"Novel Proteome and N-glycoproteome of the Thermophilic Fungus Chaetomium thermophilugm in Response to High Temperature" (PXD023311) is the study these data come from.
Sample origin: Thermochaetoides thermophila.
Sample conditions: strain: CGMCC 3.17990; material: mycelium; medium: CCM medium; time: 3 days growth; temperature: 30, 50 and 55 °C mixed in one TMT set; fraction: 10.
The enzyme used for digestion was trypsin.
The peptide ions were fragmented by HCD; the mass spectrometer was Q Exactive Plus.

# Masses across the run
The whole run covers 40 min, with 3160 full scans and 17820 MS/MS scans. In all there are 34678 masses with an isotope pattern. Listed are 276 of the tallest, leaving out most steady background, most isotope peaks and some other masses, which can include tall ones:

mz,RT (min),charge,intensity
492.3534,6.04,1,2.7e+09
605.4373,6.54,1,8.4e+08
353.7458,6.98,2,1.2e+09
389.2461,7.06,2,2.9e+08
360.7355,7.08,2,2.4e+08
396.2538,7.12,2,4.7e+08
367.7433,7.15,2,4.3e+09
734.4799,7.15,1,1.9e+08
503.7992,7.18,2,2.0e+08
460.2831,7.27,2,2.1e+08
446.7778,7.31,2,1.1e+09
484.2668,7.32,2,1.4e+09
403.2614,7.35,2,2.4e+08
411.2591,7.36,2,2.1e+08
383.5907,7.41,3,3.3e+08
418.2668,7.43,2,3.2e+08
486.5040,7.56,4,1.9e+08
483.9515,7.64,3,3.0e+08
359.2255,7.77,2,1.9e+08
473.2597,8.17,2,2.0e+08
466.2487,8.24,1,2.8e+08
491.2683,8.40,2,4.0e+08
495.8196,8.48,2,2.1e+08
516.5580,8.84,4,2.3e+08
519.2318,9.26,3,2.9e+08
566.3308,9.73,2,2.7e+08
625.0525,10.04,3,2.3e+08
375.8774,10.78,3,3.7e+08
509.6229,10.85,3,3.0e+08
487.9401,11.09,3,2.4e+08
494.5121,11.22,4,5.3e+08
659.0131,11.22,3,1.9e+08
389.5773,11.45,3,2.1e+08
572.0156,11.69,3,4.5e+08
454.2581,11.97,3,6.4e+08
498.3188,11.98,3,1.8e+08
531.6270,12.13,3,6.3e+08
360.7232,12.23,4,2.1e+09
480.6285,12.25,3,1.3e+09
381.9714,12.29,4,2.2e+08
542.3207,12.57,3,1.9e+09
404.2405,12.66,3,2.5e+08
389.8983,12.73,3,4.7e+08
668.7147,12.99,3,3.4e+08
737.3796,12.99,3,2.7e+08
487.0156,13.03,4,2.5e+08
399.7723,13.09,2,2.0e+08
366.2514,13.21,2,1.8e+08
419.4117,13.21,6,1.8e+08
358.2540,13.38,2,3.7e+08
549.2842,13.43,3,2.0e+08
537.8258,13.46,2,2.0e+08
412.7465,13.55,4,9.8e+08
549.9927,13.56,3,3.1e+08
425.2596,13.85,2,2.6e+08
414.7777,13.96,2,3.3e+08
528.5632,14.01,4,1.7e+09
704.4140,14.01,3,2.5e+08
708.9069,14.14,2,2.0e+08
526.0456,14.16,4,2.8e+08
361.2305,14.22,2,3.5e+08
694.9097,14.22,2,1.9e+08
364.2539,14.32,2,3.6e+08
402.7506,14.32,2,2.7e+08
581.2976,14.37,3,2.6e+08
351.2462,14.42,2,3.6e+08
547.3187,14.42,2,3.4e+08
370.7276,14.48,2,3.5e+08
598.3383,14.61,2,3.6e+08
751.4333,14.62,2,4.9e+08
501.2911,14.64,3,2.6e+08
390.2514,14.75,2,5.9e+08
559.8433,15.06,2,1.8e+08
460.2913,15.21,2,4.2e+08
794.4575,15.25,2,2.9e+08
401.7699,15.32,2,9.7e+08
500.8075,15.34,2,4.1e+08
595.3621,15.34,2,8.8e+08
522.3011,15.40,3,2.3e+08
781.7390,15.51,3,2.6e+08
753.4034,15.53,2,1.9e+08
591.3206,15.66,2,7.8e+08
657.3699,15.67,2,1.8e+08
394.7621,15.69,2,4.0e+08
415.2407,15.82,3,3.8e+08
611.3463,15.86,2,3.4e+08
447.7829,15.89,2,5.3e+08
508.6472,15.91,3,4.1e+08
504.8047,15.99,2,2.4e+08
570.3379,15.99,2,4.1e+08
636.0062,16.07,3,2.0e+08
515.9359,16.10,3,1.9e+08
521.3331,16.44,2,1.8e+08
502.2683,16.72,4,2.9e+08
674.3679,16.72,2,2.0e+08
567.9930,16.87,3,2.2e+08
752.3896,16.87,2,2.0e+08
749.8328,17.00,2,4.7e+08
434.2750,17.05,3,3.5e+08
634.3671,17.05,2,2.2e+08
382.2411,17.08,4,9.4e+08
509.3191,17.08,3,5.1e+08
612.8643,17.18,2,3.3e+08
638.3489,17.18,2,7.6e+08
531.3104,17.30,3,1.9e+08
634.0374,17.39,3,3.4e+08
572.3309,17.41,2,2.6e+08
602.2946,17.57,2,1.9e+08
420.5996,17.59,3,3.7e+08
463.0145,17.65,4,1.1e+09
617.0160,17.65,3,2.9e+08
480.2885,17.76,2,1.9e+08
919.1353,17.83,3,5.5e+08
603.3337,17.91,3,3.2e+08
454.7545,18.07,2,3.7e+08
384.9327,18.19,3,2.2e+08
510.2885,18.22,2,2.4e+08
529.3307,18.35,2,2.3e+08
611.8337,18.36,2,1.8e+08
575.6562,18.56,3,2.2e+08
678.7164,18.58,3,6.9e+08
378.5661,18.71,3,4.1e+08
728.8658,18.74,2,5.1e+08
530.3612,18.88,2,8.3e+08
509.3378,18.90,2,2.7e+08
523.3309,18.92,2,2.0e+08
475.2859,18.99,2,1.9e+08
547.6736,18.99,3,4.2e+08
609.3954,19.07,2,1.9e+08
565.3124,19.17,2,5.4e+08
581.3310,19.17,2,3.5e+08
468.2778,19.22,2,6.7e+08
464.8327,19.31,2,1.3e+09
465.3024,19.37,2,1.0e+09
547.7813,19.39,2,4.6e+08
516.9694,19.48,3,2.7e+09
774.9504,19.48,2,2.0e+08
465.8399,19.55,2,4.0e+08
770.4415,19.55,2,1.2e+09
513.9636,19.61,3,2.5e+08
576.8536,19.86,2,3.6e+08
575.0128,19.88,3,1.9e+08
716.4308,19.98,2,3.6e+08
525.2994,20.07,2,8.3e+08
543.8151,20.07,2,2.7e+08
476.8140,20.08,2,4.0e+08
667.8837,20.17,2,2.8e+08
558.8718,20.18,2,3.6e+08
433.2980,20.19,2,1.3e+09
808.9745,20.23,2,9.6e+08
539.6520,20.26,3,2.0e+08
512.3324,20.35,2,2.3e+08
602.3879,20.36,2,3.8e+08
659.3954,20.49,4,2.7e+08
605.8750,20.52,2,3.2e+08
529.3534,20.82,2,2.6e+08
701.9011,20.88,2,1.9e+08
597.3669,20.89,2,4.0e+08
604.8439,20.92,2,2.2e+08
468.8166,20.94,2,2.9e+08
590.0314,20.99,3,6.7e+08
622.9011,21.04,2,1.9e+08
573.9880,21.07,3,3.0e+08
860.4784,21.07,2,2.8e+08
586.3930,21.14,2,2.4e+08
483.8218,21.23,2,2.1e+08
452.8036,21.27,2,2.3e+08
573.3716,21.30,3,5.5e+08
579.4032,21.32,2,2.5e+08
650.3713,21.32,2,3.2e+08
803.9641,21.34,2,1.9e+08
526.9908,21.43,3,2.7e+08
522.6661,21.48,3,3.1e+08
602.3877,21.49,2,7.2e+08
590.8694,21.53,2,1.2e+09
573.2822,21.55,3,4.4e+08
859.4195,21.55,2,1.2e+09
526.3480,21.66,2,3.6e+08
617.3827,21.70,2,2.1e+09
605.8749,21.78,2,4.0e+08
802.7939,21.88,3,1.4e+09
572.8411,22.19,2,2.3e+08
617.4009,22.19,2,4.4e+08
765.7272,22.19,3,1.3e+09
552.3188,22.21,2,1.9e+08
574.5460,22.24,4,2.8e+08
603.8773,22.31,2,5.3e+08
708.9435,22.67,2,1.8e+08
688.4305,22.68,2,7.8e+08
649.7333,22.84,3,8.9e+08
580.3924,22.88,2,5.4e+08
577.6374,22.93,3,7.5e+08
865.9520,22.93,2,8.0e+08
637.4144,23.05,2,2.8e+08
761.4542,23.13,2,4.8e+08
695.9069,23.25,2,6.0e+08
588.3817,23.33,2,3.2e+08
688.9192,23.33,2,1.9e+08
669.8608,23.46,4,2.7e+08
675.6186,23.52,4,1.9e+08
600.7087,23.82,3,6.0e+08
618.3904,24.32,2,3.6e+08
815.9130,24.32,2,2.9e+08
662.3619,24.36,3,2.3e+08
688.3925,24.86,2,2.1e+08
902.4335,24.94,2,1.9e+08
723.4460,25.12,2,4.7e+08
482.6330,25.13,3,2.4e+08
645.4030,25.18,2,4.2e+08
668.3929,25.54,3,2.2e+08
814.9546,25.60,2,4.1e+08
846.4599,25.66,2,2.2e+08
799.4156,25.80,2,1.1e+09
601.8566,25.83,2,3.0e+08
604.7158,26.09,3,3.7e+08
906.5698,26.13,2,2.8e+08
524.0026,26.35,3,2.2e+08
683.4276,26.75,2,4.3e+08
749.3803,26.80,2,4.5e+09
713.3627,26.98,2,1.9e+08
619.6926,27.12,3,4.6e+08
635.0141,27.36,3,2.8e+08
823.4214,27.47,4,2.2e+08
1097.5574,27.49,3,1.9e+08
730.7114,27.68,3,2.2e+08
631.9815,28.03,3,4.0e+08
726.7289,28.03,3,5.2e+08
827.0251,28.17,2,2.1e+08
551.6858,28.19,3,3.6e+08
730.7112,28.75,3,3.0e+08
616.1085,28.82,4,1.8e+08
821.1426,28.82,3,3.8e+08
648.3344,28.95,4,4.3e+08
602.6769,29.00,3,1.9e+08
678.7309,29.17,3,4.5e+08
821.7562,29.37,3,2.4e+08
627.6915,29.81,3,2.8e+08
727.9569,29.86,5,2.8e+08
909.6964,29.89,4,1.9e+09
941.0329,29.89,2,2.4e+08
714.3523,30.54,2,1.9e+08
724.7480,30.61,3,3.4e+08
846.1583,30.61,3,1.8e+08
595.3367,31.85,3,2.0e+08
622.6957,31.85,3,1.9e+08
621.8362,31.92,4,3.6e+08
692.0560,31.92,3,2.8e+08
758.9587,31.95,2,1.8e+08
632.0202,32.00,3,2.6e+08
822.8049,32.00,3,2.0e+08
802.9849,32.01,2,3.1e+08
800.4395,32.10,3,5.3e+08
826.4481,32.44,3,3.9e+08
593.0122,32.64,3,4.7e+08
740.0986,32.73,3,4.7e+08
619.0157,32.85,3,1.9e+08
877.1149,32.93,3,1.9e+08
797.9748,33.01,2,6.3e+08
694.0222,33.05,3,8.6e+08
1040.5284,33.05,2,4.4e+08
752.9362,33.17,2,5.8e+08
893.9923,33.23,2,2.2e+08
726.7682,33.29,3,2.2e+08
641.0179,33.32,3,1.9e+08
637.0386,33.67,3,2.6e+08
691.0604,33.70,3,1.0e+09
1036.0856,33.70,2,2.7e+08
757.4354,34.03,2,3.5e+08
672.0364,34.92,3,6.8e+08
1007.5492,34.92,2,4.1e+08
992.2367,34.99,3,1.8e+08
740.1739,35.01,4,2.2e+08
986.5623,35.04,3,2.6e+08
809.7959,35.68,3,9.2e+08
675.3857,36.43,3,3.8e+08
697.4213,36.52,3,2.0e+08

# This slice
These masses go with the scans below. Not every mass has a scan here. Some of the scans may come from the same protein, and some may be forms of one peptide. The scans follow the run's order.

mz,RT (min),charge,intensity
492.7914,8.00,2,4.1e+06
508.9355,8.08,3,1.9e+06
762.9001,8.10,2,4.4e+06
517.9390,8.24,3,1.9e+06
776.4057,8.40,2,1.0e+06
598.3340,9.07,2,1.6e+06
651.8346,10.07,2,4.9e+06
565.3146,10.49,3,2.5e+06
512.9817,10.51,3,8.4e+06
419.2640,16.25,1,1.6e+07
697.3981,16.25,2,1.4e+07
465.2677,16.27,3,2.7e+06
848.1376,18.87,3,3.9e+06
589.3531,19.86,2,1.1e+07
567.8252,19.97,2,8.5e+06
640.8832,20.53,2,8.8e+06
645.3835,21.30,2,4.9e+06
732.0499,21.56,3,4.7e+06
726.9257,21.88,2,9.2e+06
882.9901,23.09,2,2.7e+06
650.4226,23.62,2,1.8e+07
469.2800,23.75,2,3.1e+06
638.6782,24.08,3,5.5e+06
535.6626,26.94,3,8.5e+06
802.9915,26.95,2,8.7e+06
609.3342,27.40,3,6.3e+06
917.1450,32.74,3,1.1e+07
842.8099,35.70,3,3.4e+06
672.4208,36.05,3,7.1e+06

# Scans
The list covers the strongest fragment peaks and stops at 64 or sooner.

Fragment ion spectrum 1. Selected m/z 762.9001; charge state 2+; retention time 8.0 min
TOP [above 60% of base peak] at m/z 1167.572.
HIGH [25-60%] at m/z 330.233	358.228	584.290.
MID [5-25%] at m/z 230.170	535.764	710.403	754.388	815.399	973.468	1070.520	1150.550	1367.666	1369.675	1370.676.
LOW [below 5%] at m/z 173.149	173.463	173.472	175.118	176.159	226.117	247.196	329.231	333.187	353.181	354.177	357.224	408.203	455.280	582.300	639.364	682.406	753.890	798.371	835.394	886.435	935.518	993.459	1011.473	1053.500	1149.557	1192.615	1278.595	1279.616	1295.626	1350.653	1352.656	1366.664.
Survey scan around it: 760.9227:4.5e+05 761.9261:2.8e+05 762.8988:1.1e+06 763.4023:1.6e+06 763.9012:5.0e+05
Ion assignments: 175.118 = y1 | 333.187 = y3 | 815.399 = y7 | 408.203 = y7^2 | 886.435 = y8 | 973.468 = y9 | 1070.520 = y10 | 535.764 = y10^2 | 1167.572 = y11 | 584.290 = y11^2 | 358.228 = b1 | 455.280 = b2 | 639.364 = b4 | 710.403 = b5 | 935.518 = b7 | 1192.615 = b9 | 798.371 = y7-NH3 | 1053.500 = y10-NH3 | 1149.557 = y11-H2O | 1150.550 = y11-NH3 | 330.233 = a1 | 682.406 = a5 | 753.890 = parent-H2O^2 | 754.388 = parent-NH3^2 | 226.117 = int(PQ) | 353.181 = int(PPSA) | 354.177 = int(PQQ) | 230.170 = cleaved tag
Matches:
* (tmt)-QPPSAPQQESAR - 99%

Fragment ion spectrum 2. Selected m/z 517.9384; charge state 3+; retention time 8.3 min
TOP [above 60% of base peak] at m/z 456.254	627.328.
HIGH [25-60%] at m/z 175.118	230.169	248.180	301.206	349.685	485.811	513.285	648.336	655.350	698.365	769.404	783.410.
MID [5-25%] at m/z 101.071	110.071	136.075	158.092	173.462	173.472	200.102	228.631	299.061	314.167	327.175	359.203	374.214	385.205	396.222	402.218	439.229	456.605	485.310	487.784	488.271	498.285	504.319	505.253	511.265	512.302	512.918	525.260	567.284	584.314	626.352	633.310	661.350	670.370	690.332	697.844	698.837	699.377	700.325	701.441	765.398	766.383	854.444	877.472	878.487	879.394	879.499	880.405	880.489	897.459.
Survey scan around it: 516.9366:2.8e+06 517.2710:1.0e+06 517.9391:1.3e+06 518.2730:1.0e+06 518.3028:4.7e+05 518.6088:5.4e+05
Ion assignments: 175.118 = y1 | 359.203 = y3 | 456.254 = y4 | 228.631 = y4^2 | 584.314 = y5 | 655.350 = y6 | 783.410 = y7 | 854.444 = y8 | 301.206 = b1 | 513.285 = b3 | 627.328 = b4 | 698.365 = b5 | 769.404 = b6 | 897.459 = b7 | 158.092 = y1-NH3 | 439.229 = y4-NH3 | 567.284 = y5-NH3 | 765.398 = y7-H2O | 766.383 = y7-NH3 | 511.265 = y10-H2O^2 | 670.370 = a5 | 200.102 = int(AQ) | 101.071 = Imm-Q | 230.169 = cleaved tag
Matches:
* (tmt)-APN(deam)NAAQAQPPSR - 70%
* (tmt)-APNN(deam)AAQAQPPSR - 30%
Positional isomers that this scan does not fully resolve.

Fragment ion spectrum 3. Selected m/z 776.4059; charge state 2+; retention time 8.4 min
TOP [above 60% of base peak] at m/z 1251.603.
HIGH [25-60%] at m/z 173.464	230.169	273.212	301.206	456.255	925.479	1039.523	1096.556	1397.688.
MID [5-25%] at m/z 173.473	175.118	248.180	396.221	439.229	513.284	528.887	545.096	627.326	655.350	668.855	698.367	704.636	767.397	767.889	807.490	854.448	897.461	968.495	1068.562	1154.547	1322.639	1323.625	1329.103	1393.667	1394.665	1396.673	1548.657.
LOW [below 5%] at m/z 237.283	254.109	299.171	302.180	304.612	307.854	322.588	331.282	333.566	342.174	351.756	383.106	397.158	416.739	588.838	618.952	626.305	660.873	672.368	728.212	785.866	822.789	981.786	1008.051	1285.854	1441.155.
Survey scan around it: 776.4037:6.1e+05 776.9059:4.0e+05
Ion assignments: 175.118 = y1 | 456.255 = y4 | 655.350 = y6 | 854.448 = y8 | 925.479 = y9 | 1039.523 = y10 | 1154.547 = y11 | 1251.603 = y12 | 626.305 = y12^2 | 301.206 = b1 | 513.284 = b3 | 627.326 = b4 | 698.367 = b5 | 897.461 = b7 | 968.495 = b8 | 1096.556 = b9 | 342.174 = y3-NH3 | 439.229 = y4-NH3 | 273.212 = a1 | 1068.562 = a9 | 767.397 = parent-H2O^2 | 767.889 = parent-NH3^2 | 230.169 = cleaved tag
Matches:
* (tmt)-APN(deam)NAAQAQPPSR - 99%

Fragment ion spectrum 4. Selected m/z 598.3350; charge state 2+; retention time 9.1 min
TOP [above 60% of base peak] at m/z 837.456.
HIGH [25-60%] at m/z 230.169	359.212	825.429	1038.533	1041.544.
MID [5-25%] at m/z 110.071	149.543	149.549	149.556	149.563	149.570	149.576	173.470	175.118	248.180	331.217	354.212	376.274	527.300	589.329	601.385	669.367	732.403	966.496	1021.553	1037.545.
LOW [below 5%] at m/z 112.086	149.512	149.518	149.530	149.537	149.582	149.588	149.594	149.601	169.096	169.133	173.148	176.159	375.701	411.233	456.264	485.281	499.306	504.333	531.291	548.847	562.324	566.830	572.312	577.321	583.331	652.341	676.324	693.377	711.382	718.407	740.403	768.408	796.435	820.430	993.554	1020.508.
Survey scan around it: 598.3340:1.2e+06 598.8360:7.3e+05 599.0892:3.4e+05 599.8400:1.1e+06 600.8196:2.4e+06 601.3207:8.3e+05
Ion assignments: 175.118 = y1 | 485.281 = y5 | 572.312 = y6 | 669.367 = y7 | 740.403 = y8 | 837.456 = y9 | 359.212 = b1 | 456.264 = b2 | 527.300 = b3 | 711.382 = b5 | 768.408 = b6 | 825.429 = b7 | 1021.553 = b9 | 354.212 = y3-NH3 | 411.233 = y4-NH3 | 652.341 = y7-NH3 | 820.430 = y9-NH3 | 693.377 = b5-H2O | 331.217 = a1 | 499.306 = a3 | 993.554 = a9 | 589.329 = parent-H2O^2 | 169.096 = int(PA) | 112.086 = Imm-R-NH3 | 230.169 = cleaved tag
Matches:
* (tmt)-EPAPSGGPVR - 99%

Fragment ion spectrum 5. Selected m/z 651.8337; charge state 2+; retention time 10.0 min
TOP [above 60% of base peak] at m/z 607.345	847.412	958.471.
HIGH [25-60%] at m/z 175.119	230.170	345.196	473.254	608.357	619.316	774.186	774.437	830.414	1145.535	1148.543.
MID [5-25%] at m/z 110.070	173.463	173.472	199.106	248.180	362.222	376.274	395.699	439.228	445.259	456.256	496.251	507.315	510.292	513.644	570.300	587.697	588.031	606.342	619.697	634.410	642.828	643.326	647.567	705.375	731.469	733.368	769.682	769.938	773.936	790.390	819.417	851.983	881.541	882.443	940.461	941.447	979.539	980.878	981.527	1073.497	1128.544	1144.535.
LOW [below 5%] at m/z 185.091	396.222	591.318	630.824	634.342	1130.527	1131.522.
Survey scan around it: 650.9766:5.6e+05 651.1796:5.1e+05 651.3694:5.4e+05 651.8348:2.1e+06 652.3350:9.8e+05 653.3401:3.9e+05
Ion assignments: 175.119 = y1 | 456.256 = y4 | 830.414 = y8 | 958.471 = y9 | 345.196 = b1 | 473.254 = b2 | 733.368 = b4 | 790.390 = b5 | 847.412 = b6 | 1128.544 = b9 | 439.228 = y4-NH3 | 496.251 = y5-NH3 | 940.461 = y9-H2O | 941.447 = y9-NH3 | 445.259 = a2 | 705.375 = a4 | 819.417 = a6 | 642.828 = parent-H2O^2 | 643.326 = parent-NH3^2 | 185.091 = int(PS) | 230.170 = cleaved tag
Matches:
* (tmt)-DQPYGGPPSR - 99%

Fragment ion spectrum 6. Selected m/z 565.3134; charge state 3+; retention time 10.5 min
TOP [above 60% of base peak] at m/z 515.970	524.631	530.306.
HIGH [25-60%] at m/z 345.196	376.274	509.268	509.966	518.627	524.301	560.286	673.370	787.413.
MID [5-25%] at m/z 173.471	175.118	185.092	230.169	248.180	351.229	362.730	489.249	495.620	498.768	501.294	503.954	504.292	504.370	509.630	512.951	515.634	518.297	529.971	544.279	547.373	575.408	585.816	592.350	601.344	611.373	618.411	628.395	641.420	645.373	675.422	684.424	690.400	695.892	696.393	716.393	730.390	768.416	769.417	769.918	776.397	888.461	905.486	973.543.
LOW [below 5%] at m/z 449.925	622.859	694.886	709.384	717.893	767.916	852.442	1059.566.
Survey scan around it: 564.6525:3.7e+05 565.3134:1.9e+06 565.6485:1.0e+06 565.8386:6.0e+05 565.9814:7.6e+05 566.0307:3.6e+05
Ion assignments: nothing assigned
Matches: no reliable match

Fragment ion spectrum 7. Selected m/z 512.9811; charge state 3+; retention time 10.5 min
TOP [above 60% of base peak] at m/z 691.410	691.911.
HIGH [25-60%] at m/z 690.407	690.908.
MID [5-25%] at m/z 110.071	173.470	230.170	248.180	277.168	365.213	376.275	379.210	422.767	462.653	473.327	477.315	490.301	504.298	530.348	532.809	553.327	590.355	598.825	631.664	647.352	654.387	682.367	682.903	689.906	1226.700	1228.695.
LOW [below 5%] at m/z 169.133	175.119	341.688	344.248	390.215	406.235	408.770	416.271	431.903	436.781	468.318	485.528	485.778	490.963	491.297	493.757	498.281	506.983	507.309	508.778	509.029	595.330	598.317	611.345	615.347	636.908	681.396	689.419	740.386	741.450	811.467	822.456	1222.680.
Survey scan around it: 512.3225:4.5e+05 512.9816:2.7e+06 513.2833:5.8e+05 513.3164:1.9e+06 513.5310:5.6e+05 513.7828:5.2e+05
Ion assignments: 376.275 = y1 | 473.327 = y2 | 530.348 = y3 | 822.456 = y5 | 590.355 = y6^2 | 422.767 = b3^2 | 504.298 = b4^2 | 532.809 = b5^2 | 506.983 = parent-H2O^3 | 507.309 = parent-NH3^3 | 230.170 = cleaved tag
Matches:
* (tmt)-QK(tmt)EYGPK(tmt) - 90%

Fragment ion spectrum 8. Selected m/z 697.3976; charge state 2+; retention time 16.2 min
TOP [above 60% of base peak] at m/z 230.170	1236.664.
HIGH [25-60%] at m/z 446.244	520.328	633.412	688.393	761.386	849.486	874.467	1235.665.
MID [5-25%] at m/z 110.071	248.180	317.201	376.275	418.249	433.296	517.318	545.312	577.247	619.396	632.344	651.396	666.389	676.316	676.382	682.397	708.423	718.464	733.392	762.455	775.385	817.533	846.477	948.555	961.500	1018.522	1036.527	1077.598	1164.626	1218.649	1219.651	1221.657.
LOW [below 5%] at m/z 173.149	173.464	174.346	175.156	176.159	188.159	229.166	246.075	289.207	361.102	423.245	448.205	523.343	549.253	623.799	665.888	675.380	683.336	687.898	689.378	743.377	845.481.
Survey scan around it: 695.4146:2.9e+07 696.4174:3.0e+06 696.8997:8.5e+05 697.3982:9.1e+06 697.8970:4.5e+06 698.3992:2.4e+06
Ion assignments: 376.275 = y1 | 433.296 = y2 | 520.328 = y3 | 633.412 = y4 | 762.455 = y5 | 849.486 = y6 | 948.555 = y7 | 1077.598 = y8 | 317.201 = b1 | 446.244 = b2 | 545.312 = b3 | 632.344 = b4 | 761.386 = b5 | 874.467 = b6 | 961.500 = b7 | 1018.522 = b8 | 743.377 = b5-H2O | 289.207 = a1 | 418.249 = a2 | 517.318 = a3 | 733.392 = a5 | 846.477 = a6 | 688.393 = parent-H2O^2 | 230.170 = cleaved tag
Matches:
* (tmt)-SEVSELSGK(tmt) - 99%

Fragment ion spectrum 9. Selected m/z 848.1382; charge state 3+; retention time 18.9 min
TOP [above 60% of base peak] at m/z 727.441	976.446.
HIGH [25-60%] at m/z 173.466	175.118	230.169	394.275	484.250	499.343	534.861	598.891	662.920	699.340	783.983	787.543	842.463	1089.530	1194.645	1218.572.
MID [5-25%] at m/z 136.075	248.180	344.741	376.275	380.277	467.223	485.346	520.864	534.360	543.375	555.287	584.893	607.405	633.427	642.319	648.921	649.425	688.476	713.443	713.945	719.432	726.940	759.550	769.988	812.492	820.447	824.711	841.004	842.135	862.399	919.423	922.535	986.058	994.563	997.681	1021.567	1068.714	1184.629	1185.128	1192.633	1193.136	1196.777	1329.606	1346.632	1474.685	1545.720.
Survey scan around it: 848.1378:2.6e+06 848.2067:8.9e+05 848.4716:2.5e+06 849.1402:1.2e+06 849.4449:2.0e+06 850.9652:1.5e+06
Ion assignments: 175.118 = y1 | 484.250 = y4 | 555.287 = y5 | 642.319 = y6 | 699.340 = y7 | 862.399 = y8 | 919.423 = y9 | 976.446 = y10 | 1089.530 = y11 | 1218.572 = y12 | 1346.632 = y13 | 1474.685 = y14 | 1545.720 = y15 | 688.476 = b2 | 344.741 = b2^2 | 787.543 = b3 | 394.275 = b3^2 | 997.681 = b5 | 499.343 = b5^2 | 1068.714 = b6 | 534.861 = b6^2 | 1196.777 = b7 | 598.891 = b7^2 | 662.920 = b8^2 | 727.441 = b9^2 | 783.983 = b10^2 | 812.492 = b11^2 | 841.004 = b12^2 | 922.535 = b13^2 | 994.563 = b15^2 | 467.223 = y4-NH3 | 1329.606 = y13-NH3 | 986.058 = b15-NH3^2 | 1021.567 = b16-NH3^2 | 759.550 = a3 | 842.135 = parent-H2O^3 | 842.463 = parent-NH3^3 | 136.075 = Imm-Y | 230.169 = cleaved tag
Matches:
* (tmt)-TK(tmt)VPLAQQELGGYGSAPPDR - 99%

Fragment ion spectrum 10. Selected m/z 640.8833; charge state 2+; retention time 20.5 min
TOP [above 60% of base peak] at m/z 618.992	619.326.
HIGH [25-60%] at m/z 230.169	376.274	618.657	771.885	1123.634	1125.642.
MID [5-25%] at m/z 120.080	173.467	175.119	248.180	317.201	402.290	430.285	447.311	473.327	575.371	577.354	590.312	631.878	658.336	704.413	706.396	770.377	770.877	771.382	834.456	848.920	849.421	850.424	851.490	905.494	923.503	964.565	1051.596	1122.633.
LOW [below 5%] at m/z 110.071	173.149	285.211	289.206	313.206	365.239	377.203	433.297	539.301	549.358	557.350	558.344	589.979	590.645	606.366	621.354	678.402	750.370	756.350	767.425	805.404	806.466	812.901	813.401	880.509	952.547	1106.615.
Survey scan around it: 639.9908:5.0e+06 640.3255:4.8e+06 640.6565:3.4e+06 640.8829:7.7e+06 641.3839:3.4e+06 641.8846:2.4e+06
Ion assignments: 376.274 = y1 | 447.311 = y2 | 575.371 = y3 | 704.413 = y4 | 964.565 = y6 | 317.201 = b1 | 430.285 = b2 | 577.354 = b3 | 706.396 = b4 | 834.456 = b5 | 905.494 = b6 | 558.344 = y3-NH3 | 289.206 = a1 | 402.290 = a2 | 549.358 = a3 | 678.402 = a4 | 631.878 = parent-H2O^2 | 120.080 = Imm-F | 230.169 = cleaved tag
Matches:
* (tmt)-SLFEQAK(tmt) - 99%

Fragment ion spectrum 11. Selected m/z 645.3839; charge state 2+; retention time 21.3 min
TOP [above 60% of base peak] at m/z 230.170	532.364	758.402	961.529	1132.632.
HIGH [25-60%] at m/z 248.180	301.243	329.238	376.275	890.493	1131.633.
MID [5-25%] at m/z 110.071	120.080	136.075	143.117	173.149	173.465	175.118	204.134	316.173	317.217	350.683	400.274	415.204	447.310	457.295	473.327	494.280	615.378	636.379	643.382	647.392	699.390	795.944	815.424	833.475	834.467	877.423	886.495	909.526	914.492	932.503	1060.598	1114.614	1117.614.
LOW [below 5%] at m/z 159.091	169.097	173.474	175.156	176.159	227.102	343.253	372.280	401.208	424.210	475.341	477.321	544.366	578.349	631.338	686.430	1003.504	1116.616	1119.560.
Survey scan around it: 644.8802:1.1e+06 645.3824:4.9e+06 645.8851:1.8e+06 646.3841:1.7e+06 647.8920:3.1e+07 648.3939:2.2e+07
Ion assignments: 376.275 = y1 | 475.341 = y2 | 532.364 = y3 | 647.392 = y4 | 833.475 = y5 | 890.493 = y6 | 961.529 = y7 | 329.238 = b1 | 400.274 = b2 | 457.295 = b3 | 643.382 = b4 | 758.402 = b5 | 815.424 = b6 | 914.492 = b7 | 301.243 = a1 | 372.280 = a2 | 615.378 = a4 | 886.495 = a7 | 636.379 = parent-H2O^2 | 159.091 = Imm-W | 230.170 = cleaved tag
Matches:
* (tmt)-VAGWDGVK(tmt) - 99%

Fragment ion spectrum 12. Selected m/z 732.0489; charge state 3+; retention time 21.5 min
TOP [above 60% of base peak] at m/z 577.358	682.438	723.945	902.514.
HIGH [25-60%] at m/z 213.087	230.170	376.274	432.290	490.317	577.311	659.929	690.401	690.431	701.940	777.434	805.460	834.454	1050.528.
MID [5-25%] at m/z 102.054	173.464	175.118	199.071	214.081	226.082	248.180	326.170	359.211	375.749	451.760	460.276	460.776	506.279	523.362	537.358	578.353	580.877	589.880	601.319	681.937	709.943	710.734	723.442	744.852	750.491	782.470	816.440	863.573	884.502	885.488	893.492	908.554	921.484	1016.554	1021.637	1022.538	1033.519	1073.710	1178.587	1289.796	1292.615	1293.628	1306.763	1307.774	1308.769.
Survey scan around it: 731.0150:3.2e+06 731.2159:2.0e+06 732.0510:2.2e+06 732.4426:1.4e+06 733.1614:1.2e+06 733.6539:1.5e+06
Ion assignments: 376.274 = y1 | 490.317 = y2 | 690.431 = y4 | 805.460 = y5 | 902.514 = y6 | 451.760 = y6^2 | 1016.554 = y7 | 359.211 = b1 | 506.279 = b2 | 577.311 = b3 | 690.401 = b4 | 777.434 = b5 | 834.454 = b6 | 921.484 = b7 | 1050.528 = b8 | 1178.587 = b9 | 884.502 = y6-H2O | 885.488 = y6-NH3 | 816.440 = b6-H2O | 893.492 = a7 | 1022.538 = a8 | 213.087 = int(PD) | 326.170 = int(PDL) | 102.054 = Imm-E | 230.170 = cleaved tag
Matches:
* (tmt)-EFALSGSEQNPDLSNK(tmt) - 99%

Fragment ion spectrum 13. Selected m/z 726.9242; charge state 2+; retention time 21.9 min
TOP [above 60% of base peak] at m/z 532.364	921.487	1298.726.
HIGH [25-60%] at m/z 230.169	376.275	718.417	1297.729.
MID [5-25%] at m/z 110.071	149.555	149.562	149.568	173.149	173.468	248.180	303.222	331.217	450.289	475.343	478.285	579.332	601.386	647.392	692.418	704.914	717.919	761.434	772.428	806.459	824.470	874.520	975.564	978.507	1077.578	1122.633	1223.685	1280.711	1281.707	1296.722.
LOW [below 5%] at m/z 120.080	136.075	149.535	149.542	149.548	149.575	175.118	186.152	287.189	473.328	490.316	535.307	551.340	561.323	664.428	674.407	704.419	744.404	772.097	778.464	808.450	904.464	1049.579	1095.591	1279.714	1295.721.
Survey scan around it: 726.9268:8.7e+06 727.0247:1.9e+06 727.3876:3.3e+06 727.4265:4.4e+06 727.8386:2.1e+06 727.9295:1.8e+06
Ion assignments: 376.275 = y1 | 475.343 = y2 | 532.364 = y3 | 647.392 = y4 | 761.434 = y5 | 874.520 = y6 | 975.564 = y7 | 1122.633 = y8 | 331.217 = b1 | 478.285 = b2 | 579.332 = b3 | 692.418 = b4 | 806.459 = b5 | 921.487 = b6 | 978.507 = b7 | 1077.578 = b8 | 744.404 = y5-NH3 | 561.323 = b3-H2O | 674.407 = b4-H2O | 904.464 = b6-NH3 | 303.222 = a1 | 450.289 = a2 | 551.340 = a3 | 778.464 = a5 | 1049.579 = a8 | 717.919 = parent-H2O^2 | 718.417 = parent-NH3^2 | 120.080 = Imm-F | 230.169 = cleaved tag
Matches:
* (tmt)-TFTLNN(deam)GVK(tmt) - 99%

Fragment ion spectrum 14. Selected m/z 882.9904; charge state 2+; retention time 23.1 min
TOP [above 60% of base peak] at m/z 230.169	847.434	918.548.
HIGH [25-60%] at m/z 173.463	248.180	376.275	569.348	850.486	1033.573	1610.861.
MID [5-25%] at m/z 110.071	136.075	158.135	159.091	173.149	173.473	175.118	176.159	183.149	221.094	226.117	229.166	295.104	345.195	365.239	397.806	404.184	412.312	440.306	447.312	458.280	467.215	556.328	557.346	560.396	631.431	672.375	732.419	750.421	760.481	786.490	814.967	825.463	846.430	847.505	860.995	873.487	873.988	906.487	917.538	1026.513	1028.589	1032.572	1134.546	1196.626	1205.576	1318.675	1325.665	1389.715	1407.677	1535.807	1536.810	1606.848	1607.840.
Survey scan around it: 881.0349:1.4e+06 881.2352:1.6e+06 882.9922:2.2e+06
Ion assignments: 376.275 = y1 | 447.312 = y2 | 631.431 = y4 | 760.481 = y5 | 345.195 = b1 | 458.280 = b2 | 557.346 = b3 | 672.375 = b4 | 1028.589 = y8-CH4SO | 850.486 = parent-CH4SO^2 | 230.169 = cleaved tag
Matches:
* (tmt)-DLVDAM(ox)NELAAK(tmt) picked at isotope +1 - 85%
* none of these - 15%

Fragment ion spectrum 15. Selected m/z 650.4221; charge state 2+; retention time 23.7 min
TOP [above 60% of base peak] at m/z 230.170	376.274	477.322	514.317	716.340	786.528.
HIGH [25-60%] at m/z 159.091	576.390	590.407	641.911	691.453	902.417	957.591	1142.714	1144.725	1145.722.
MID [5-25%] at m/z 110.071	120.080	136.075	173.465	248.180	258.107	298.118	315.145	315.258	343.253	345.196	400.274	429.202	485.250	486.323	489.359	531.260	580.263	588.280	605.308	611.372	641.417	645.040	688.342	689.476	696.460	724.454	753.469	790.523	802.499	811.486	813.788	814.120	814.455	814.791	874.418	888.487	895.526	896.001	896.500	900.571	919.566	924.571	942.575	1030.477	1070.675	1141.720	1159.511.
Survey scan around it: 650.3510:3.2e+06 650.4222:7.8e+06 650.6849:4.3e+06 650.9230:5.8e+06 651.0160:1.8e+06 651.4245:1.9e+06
Ion assignments: 376.274 = y1 | 489.359 = y2 | 576.390 = y3 | 689.476 = y4 | 786.528 = y5 | 900.571 = y6 | 957.591 = y7 | 343.253 = b1 | 400.274 = b2 | 514.317 = b3 | 611.372 = b4 | 724.454 = b5 | 811.486 = b6 | 924.571 = b7 | 315.258 = a1 | 486.323 = a3 | 696.460 = a5 | 641.417 = parent-H2O^2 | 641.911 = parent-NH3^2 | 230.170 = cleaved tag
Matches:
* (tmt)-LGNPISLK(tmt) - 99%

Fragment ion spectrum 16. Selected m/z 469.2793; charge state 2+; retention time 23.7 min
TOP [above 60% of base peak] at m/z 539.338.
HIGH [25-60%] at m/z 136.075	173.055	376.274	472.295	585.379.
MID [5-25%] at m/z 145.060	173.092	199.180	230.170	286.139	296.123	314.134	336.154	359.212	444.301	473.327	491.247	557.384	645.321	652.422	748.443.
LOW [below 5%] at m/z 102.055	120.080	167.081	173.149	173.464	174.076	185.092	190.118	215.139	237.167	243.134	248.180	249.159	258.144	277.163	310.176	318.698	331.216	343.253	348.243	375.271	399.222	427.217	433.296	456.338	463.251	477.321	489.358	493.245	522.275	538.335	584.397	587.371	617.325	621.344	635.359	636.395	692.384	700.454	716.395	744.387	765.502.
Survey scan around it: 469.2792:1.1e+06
Ion assignments: nothing assigned
Matches: no confident match

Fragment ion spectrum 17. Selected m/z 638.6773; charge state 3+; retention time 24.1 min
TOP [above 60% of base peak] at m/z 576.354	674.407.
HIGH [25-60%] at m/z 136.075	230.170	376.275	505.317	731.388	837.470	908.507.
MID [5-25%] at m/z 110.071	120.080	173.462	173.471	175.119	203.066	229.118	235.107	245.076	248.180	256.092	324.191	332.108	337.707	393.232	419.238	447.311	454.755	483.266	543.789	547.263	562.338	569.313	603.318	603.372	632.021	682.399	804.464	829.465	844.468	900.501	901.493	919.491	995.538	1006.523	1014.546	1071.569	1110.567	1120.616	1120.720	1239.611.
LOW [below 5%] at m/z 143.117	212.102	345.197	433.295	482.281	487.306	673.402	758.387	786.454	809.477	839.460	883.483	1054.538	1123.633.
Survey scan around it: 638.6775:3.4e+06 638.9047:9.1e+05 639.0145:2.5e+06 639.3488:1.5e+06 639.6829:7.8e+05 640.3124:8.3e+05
Ion assignments: 376.275 = y1 | 505.317 = y2 | 576.354 = y3 | 804.464 = y5 | 919.491 = y6 | 1006.523 = y7 | 393.232 = b1 | 603.372 = b3 | 674.407 = b4 | 837.470 = b5 | 908.507 = b6 | 995.538 = b7 | 1110.567 = b8 | 1239.611 = b9 | 487.306 = y2-H2O | 786.454 = y5-H2O | 809.477 = a5 | 203.066 = int(SN(deam)) | 229.118 = int(EV) | 235.107 = int(AY) | 245.076 = int(N(deam)E) | 332.108 = int(SN(deam)E) | 136.075 = Imm-Y | 230.170 = cleaved tag
Matches:
* (tmt)-YPIAYASN(deam)EVAEK(tmt) - 99%

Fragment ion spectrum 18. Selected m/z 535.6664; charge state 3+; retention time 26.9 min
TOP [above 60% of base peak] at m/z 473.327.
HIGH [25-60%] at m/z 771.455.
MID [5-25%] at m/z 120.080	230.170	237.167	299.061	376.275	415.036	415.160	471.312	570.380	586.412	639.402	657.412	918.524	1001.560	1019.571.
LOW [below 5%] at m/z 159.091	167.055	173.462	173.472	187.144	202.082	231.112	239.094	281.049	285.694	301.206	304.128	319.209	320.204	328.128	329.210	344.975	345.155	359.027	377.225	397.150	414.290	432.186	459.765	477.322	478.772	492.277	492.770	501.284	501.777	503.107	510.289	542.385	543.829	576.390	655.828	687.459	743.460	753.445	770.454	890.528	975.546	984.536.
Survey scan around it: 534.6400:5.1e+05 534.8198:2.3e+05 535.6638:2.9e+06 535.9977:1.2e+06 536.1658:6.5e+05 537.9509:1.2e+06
Ion assignments: 376.275 = y1 | 473.327 = y2 | 237.167 = y2^2 | 586.412 = y3 | 687.459 = y4 | 301.206 = b1 | 414.290 = b2 | 471.312 = b3 | 570.380 = b4 | 657.412 = b5 | 771.455 = b6 | 918.524 = b7 | 1019.571 = b8 | 639.402 = b5-H2O | 753.445 = b6-H2O | 1001.560 = b8-H2O | 542.385 = a4 | 743.460 = a6 | 890.528 = a7 | 202.082 = int(SN) | 120.080 = Imm-F | 230.170 = cleaved tag
Matches:
* (tmt)-AIGVSNFTIPK(tmt) - 90%

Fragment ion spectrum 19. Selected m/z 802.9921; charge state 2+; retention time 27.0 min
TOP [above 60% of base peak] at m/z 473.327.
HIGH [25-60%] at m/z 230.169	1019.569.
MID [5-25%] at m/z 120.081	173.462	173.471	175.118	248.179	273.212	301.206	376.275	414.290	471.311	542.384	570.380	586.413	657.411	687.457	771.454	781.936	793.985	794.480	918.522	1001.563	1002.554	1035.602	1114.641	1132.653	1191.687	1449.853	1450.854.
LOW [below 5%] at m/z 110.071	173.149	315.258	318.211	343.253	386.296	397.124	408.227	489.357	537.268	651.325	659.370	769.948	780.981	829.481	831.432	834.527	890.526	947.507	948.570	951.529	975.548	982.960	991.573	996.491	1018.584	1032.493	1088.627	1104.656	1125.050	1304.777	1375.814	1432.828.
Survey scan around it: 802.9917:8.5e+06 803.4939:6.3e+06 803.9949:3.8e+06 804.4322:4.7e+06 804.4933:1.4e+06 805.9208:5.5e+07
Same neutral mass as scan 18, in a different charge state and at about the same time. Recurring here: that scan's b5, b6, b7, b8, y1, y2, y3 and y4.
Ion assignments: 376.275 = y1 | 473.327 = y2 | 586.413 = y3 | 687.457 = y4 | 834.527 = y5 | 948.570 = y6 | 1035.602 = y7 | 1191.687 = y9 | 1304.777 = y10 | 301.206 = b1 | 414.290 = b2 | 471.311 = b3 | 570.380 = b4 | 657.411 = b5 | 771.454 = b6 | 918.522 = b7 | 1019.569 = b8 | 1132.653 = b9 | 1001.563 = b8-H2O | 1114.641 = b9-H2O | 273.212 = a1 | 386.296 = a2 | 542.384 = a4 | 890.526 = a7 | 991.573 = a8 | 1104.656 = a9 | 793.985 = parent-H2O^2 | 794.480 = parent-NH3^2 | 120.081 = Imm-F | 230.169 = cleaved tag
Matches:
* (tmt)-AIGVSNFTIPK(tmt) - 99%

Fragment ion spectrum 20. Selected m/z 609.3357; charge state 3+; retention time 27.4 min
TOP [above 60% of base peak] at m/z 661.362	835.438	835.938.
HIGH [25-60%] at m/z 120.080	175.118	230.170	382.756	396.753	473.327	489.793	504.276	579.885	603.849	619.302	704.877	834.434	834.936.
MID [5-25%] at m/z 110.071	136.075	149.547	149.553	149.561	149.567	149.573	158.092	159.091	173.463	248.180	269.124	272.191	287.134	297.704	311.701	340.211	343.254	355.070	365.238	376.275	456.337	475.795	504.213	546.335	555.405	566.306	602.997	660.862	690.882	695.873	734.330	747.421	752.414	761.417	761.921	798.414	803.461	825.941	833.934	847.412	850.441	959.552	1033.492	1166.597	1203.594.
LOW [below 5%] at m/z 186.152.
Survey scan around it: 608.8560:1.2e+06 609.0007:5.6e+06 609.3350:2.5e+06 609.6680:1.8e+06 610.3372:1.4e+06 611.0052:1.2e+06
Ion assignments: nothing assigned
Matches: no peptide assigned

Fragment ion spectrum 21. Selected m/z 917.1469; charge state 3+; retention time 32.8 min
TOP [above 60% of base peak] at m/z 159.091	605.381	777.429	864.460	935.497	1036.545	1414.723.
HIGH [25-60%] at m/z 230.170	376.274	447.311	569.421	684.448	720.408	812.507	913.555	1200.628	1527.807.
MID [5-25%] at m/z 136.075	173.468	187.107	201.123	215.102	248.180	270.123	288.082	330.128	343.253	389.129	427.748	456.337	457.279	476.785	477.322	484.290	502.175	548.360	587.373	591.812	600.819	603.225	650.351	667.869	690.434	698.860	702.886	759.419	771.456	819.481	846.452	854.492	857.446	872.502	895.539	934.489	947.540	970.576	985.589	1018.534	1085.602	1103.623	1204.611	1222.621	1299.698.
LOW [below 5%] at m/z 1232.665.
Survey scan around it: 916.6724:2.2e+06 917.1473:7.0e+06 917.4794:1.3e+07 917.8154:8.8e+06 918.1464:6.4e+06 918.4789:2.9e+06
Ion assignments: 376.274 = y1 | 447.311 = y2 | 548.360 = y3 | 605.381 = y4 | 720.408 = y5 | 777.429 = y6 | 864.460 = y7 | 935.497 = y8 | 1036.545 = y9 | 1222.621 = y10 | 343.253 = b1 | 456.337 = b2 | 569.421 = b3 | 684.448 = b4 | 812.507 = b5 | 913.555 = b6 | 970.576 = b7 | 1085.602 = b8 | 1200.628 = b9 | 1299.698 = b10 | 1414.723 = b11 | 1527.807 = b12 | 587.373 = y4-H2O | 759.419 = y6-H2O | 846.452 = y7-H2O | 1018.534 = y9-H2O | 1204.611 = y10-H2O | 895.539 = b6-H2O | 187.107 = int(DV-CO) | 215.102 = int(DV) | 288.082 = int(GDD) | 330.128 = int(DDV) | 389.129 = int(TGDD) | 159.091 = Imm-W | 230.170 = cleaved tag
Matches:
* (tmt)-LLLDQTGDDVDLWTASGDGTAK(tmt) - 99%

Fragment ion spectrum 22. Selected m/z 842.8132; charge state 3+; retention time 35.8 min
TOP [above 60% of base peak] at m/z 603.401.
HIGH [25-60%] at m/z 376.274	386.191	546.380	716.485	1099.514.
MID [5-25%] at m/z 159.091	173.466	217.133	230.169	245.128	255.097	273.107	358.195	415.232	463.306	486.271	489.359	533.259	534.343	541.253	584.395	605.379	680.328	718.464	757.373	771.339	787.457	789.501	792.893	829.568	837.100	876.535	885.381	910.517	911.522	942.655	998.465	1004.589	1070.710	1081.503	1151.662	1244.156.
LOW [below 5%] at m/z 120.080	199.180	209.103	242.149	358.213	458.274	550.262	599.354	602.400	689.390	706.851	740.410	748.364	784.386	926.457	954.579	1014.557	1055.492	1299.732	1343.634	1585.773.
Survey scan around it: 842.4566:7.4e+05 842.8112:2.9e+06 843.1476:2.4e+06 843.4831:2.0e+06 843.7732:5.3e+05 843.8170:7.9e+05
Ion assignments: 376.274 = y1 | 489.359 = y2 | 546.380 = y3 | 603.401 = y4 | 716.485 = y5 | 829.568 = y6 | 942.655 = y7 | 1070.710 = y9 | 209.103 = b2 | 541.253 = b5 | 771.339 = b7 | 885.381 = b8 | 998.465 = b9 | 1099.514 = b10 | 550.262 = b10^2 | 1343.634 = b12 | 757.373 = b14^2 | 792.893 = b15^2 | 1081.503 = b10-H2O | 748.364 = b14-H2O^2 | 784.386 = b15-NH3^2 | 217.133 = int(PF-CO) | 242.149 = int(LGA) | 245.128 = int(PF) | 358.213 = int(PFL) | 415.232 = int(PFLG) | 486.271 = int(PFLGA) | 599.354 = int(PFLGAL) | 120.080 = Imm-F | 230.169 = cleaved tag
Matches:
* AHANFTENLTPFLGALLIGGLK(tmt) - 99%

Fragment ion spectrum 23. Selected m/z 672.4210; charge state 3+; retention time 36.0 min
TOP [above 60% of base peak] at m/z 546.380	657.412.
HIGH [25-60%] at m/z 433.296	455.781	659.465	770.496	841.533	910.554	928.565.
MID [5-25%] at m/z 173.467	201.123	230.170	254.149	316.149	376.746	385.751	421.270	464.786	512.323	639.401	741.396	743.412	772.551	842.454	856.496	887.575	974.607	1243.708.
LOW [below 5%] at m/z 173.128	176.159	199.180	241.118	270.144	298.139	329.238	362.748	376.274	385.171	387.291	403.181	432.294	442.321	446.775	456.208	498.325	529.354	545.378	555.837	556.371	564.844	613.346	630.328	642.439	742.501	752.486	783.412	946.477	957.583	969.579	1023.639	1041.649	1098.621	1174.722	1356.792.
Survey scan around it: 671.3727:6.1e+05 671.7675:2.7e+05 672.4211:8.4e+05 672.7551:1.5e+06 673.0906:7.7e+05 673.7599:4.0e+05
Ion assignments: nothing assigned
Matches: unidentified

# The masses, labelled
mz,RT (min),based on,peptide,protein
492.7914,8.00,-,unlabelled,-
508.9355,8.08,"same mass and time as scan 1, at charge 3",(tmt)-QPPSAPQQESAR,THO complex subunit 2 (G0S891)
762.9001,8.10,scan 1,(tmt)-QPPSAPQQESAR,THO complex subunit 2 (G0S891)
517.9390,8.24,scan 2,(tmt)-APN(deam)NAAQAQPPSR (site uncertain),non-specific serine/threonine protein kinase (G0S4S4)
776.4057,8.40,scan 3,(tmt)-APN(deam)NAAQAQPPSR,non-specific serine/threonine protein kinase (G0S4S4)
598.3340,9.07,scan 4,(tmt)-EPAPSGGPVR,THO complex subunit 2 (G0S891)
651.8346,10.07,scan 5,(tmt)-DQPYGGPPSR,THO complex subunit 2 (G0S891)
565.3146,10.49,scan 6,unlabelled,-
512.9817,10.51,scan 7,(tmt)-QK(tmt)EYGPK(tmt),non-specific serine/threonine protein kinase (G0S4S4)
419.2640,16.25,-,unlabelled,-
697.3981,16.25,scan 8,(tmt)-SEVSELSGK(tmt),"NADPH:adrenodoxin oxidoreductase, mitochondrial (G0S649)"
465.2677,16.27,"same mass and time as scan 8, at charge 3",(tmt)-SEVSELSGK(tmt),"NADPH:adrenodoxin oxidoreductase, mitochondrial (G0S649)"
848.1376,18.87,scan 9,(tmt)-TK(tmt)VPLAQQELGGYGSAPPDR,non-specific serine/threonine protein kinase (G0S4S4)
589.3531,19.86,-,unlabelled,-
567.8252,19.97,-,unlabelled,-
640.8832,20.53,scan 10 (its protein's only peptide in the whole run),(tmt)-SLFEQAK(tmt),NUP145 (rests on one peptide)
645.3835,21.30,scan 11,(tmt)-VAGWDGVK(tmt),"NADPH:adrenodoxin oxidoreductase, mitochondrial (G0S649)"
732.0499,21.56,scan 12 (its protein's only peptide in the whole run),(tmt)-EFALSGSEQNPDLSNK(tmt),FAD-dependent oxidoreductase 2 FAD-binding domain-containing protein (G0S3E1) (rests on one peptide)
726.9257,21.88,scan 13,(tmt)-TFTLNN(deam)GVK(tmt),NADP-dependent oxidoreductase domain-containing protein (G0S4W2)
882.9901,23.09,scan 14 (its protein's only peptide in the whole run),(tmt)-DLVDAM(ox)NELAAK(tmt) picked at isotope +1,FAD-dependent oxidoreductase 2 FAD-binding domain-containing protein (G0S3E1) (rests on one peptide)
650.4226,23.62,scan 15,(tmt)-LGNPISLK(tmt),Putative transcriptional repressor protein (G0RY49)
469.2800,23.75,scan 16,unlabelled,-
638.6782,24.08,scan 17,(tmt)-YPIAYASN(deam)EVAEK(tmt),Glutathione S-transferase-like protein (G0SGH6)
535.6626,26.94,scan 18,(tmt)-AIGVSNFTIPK(tmt),NADP-dependent oxidoreductase domain-containing protein (G0S4W2)
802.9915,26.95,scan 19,(tmt)-AIGVSNFTIPK(tmt),NADP-dependent oxidoreductase domain-containing protein (G0S4W2)
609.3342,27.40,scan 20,unlabelled,-
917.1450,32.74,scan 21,(tmt)-LLLDQTGDDVDLWTASGDGTAK(tmt),Putative transcriptional repressor protein (G0RY49)
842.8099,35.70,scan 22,AHANFTENLTPFLGALLIGGLK(tmt),Glutathione S-transferase-like protein (G0SGH6)
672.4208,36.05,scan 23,unlabelled,-

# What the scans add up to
- Scans 1, 4 and 5: 3 peptides of THO complex subunit 2 (CTHT_0037990, G0S891, Chaetomium thermophilum). These scans cover residues 1934-1945, 2001-2010 and 2514-2523 of its 2651 residues.
- Scans 2, 3, 7 and 9: 3 peptides of non-specific serine/threonine protein kinase (CTHT_0023350, G0S4S4, Chaetomium thermophilum). These scans cover residues 384-403, 475-487 and 739-745 of its 842 residues.
- Scans 8 and 11: 2 peptides of NADPH:adrenodoxin oxidoreductase, mitochondrial (CTHT_0034180, G0S649, Chaetomium thermophilum). These scans cover residues 426-442 of its 482 residues.
- Scans 12 and 14: 2 peptides of FAD-dependent oxidoreductase 2 FAD-binding domain-containing protein (CTHT_0020680, G0S3E1, Chaetomium thermophilum). These scans cover residues 358-373 and 410-421 of its 570 residues.
- Scans 13, 18 and 19: 2 peptides of NADP-dependent oxidoreductase domain-containing protein (CTHT_0031880, G0S4W2, Chaetomium thermophilum). These scans cover residues 6-14 and 165-175 of its 317 residues.
- Scans 15 and 21: 2 peptides of Putative transcriptional repressor protein (CTHT_0005420, G0RY49, Chaetomium thermophilum). These scans cover residues 30-37 and 243-264 of its 397 residues.
- Scans 17 and 22: 2 peptides of Glutathione S-transferase-like protein (CTHT_0066360, G0SGH6, Chaetomium thermophilum). These scans cover residues 43-55 and 68-89 of its 149 residues.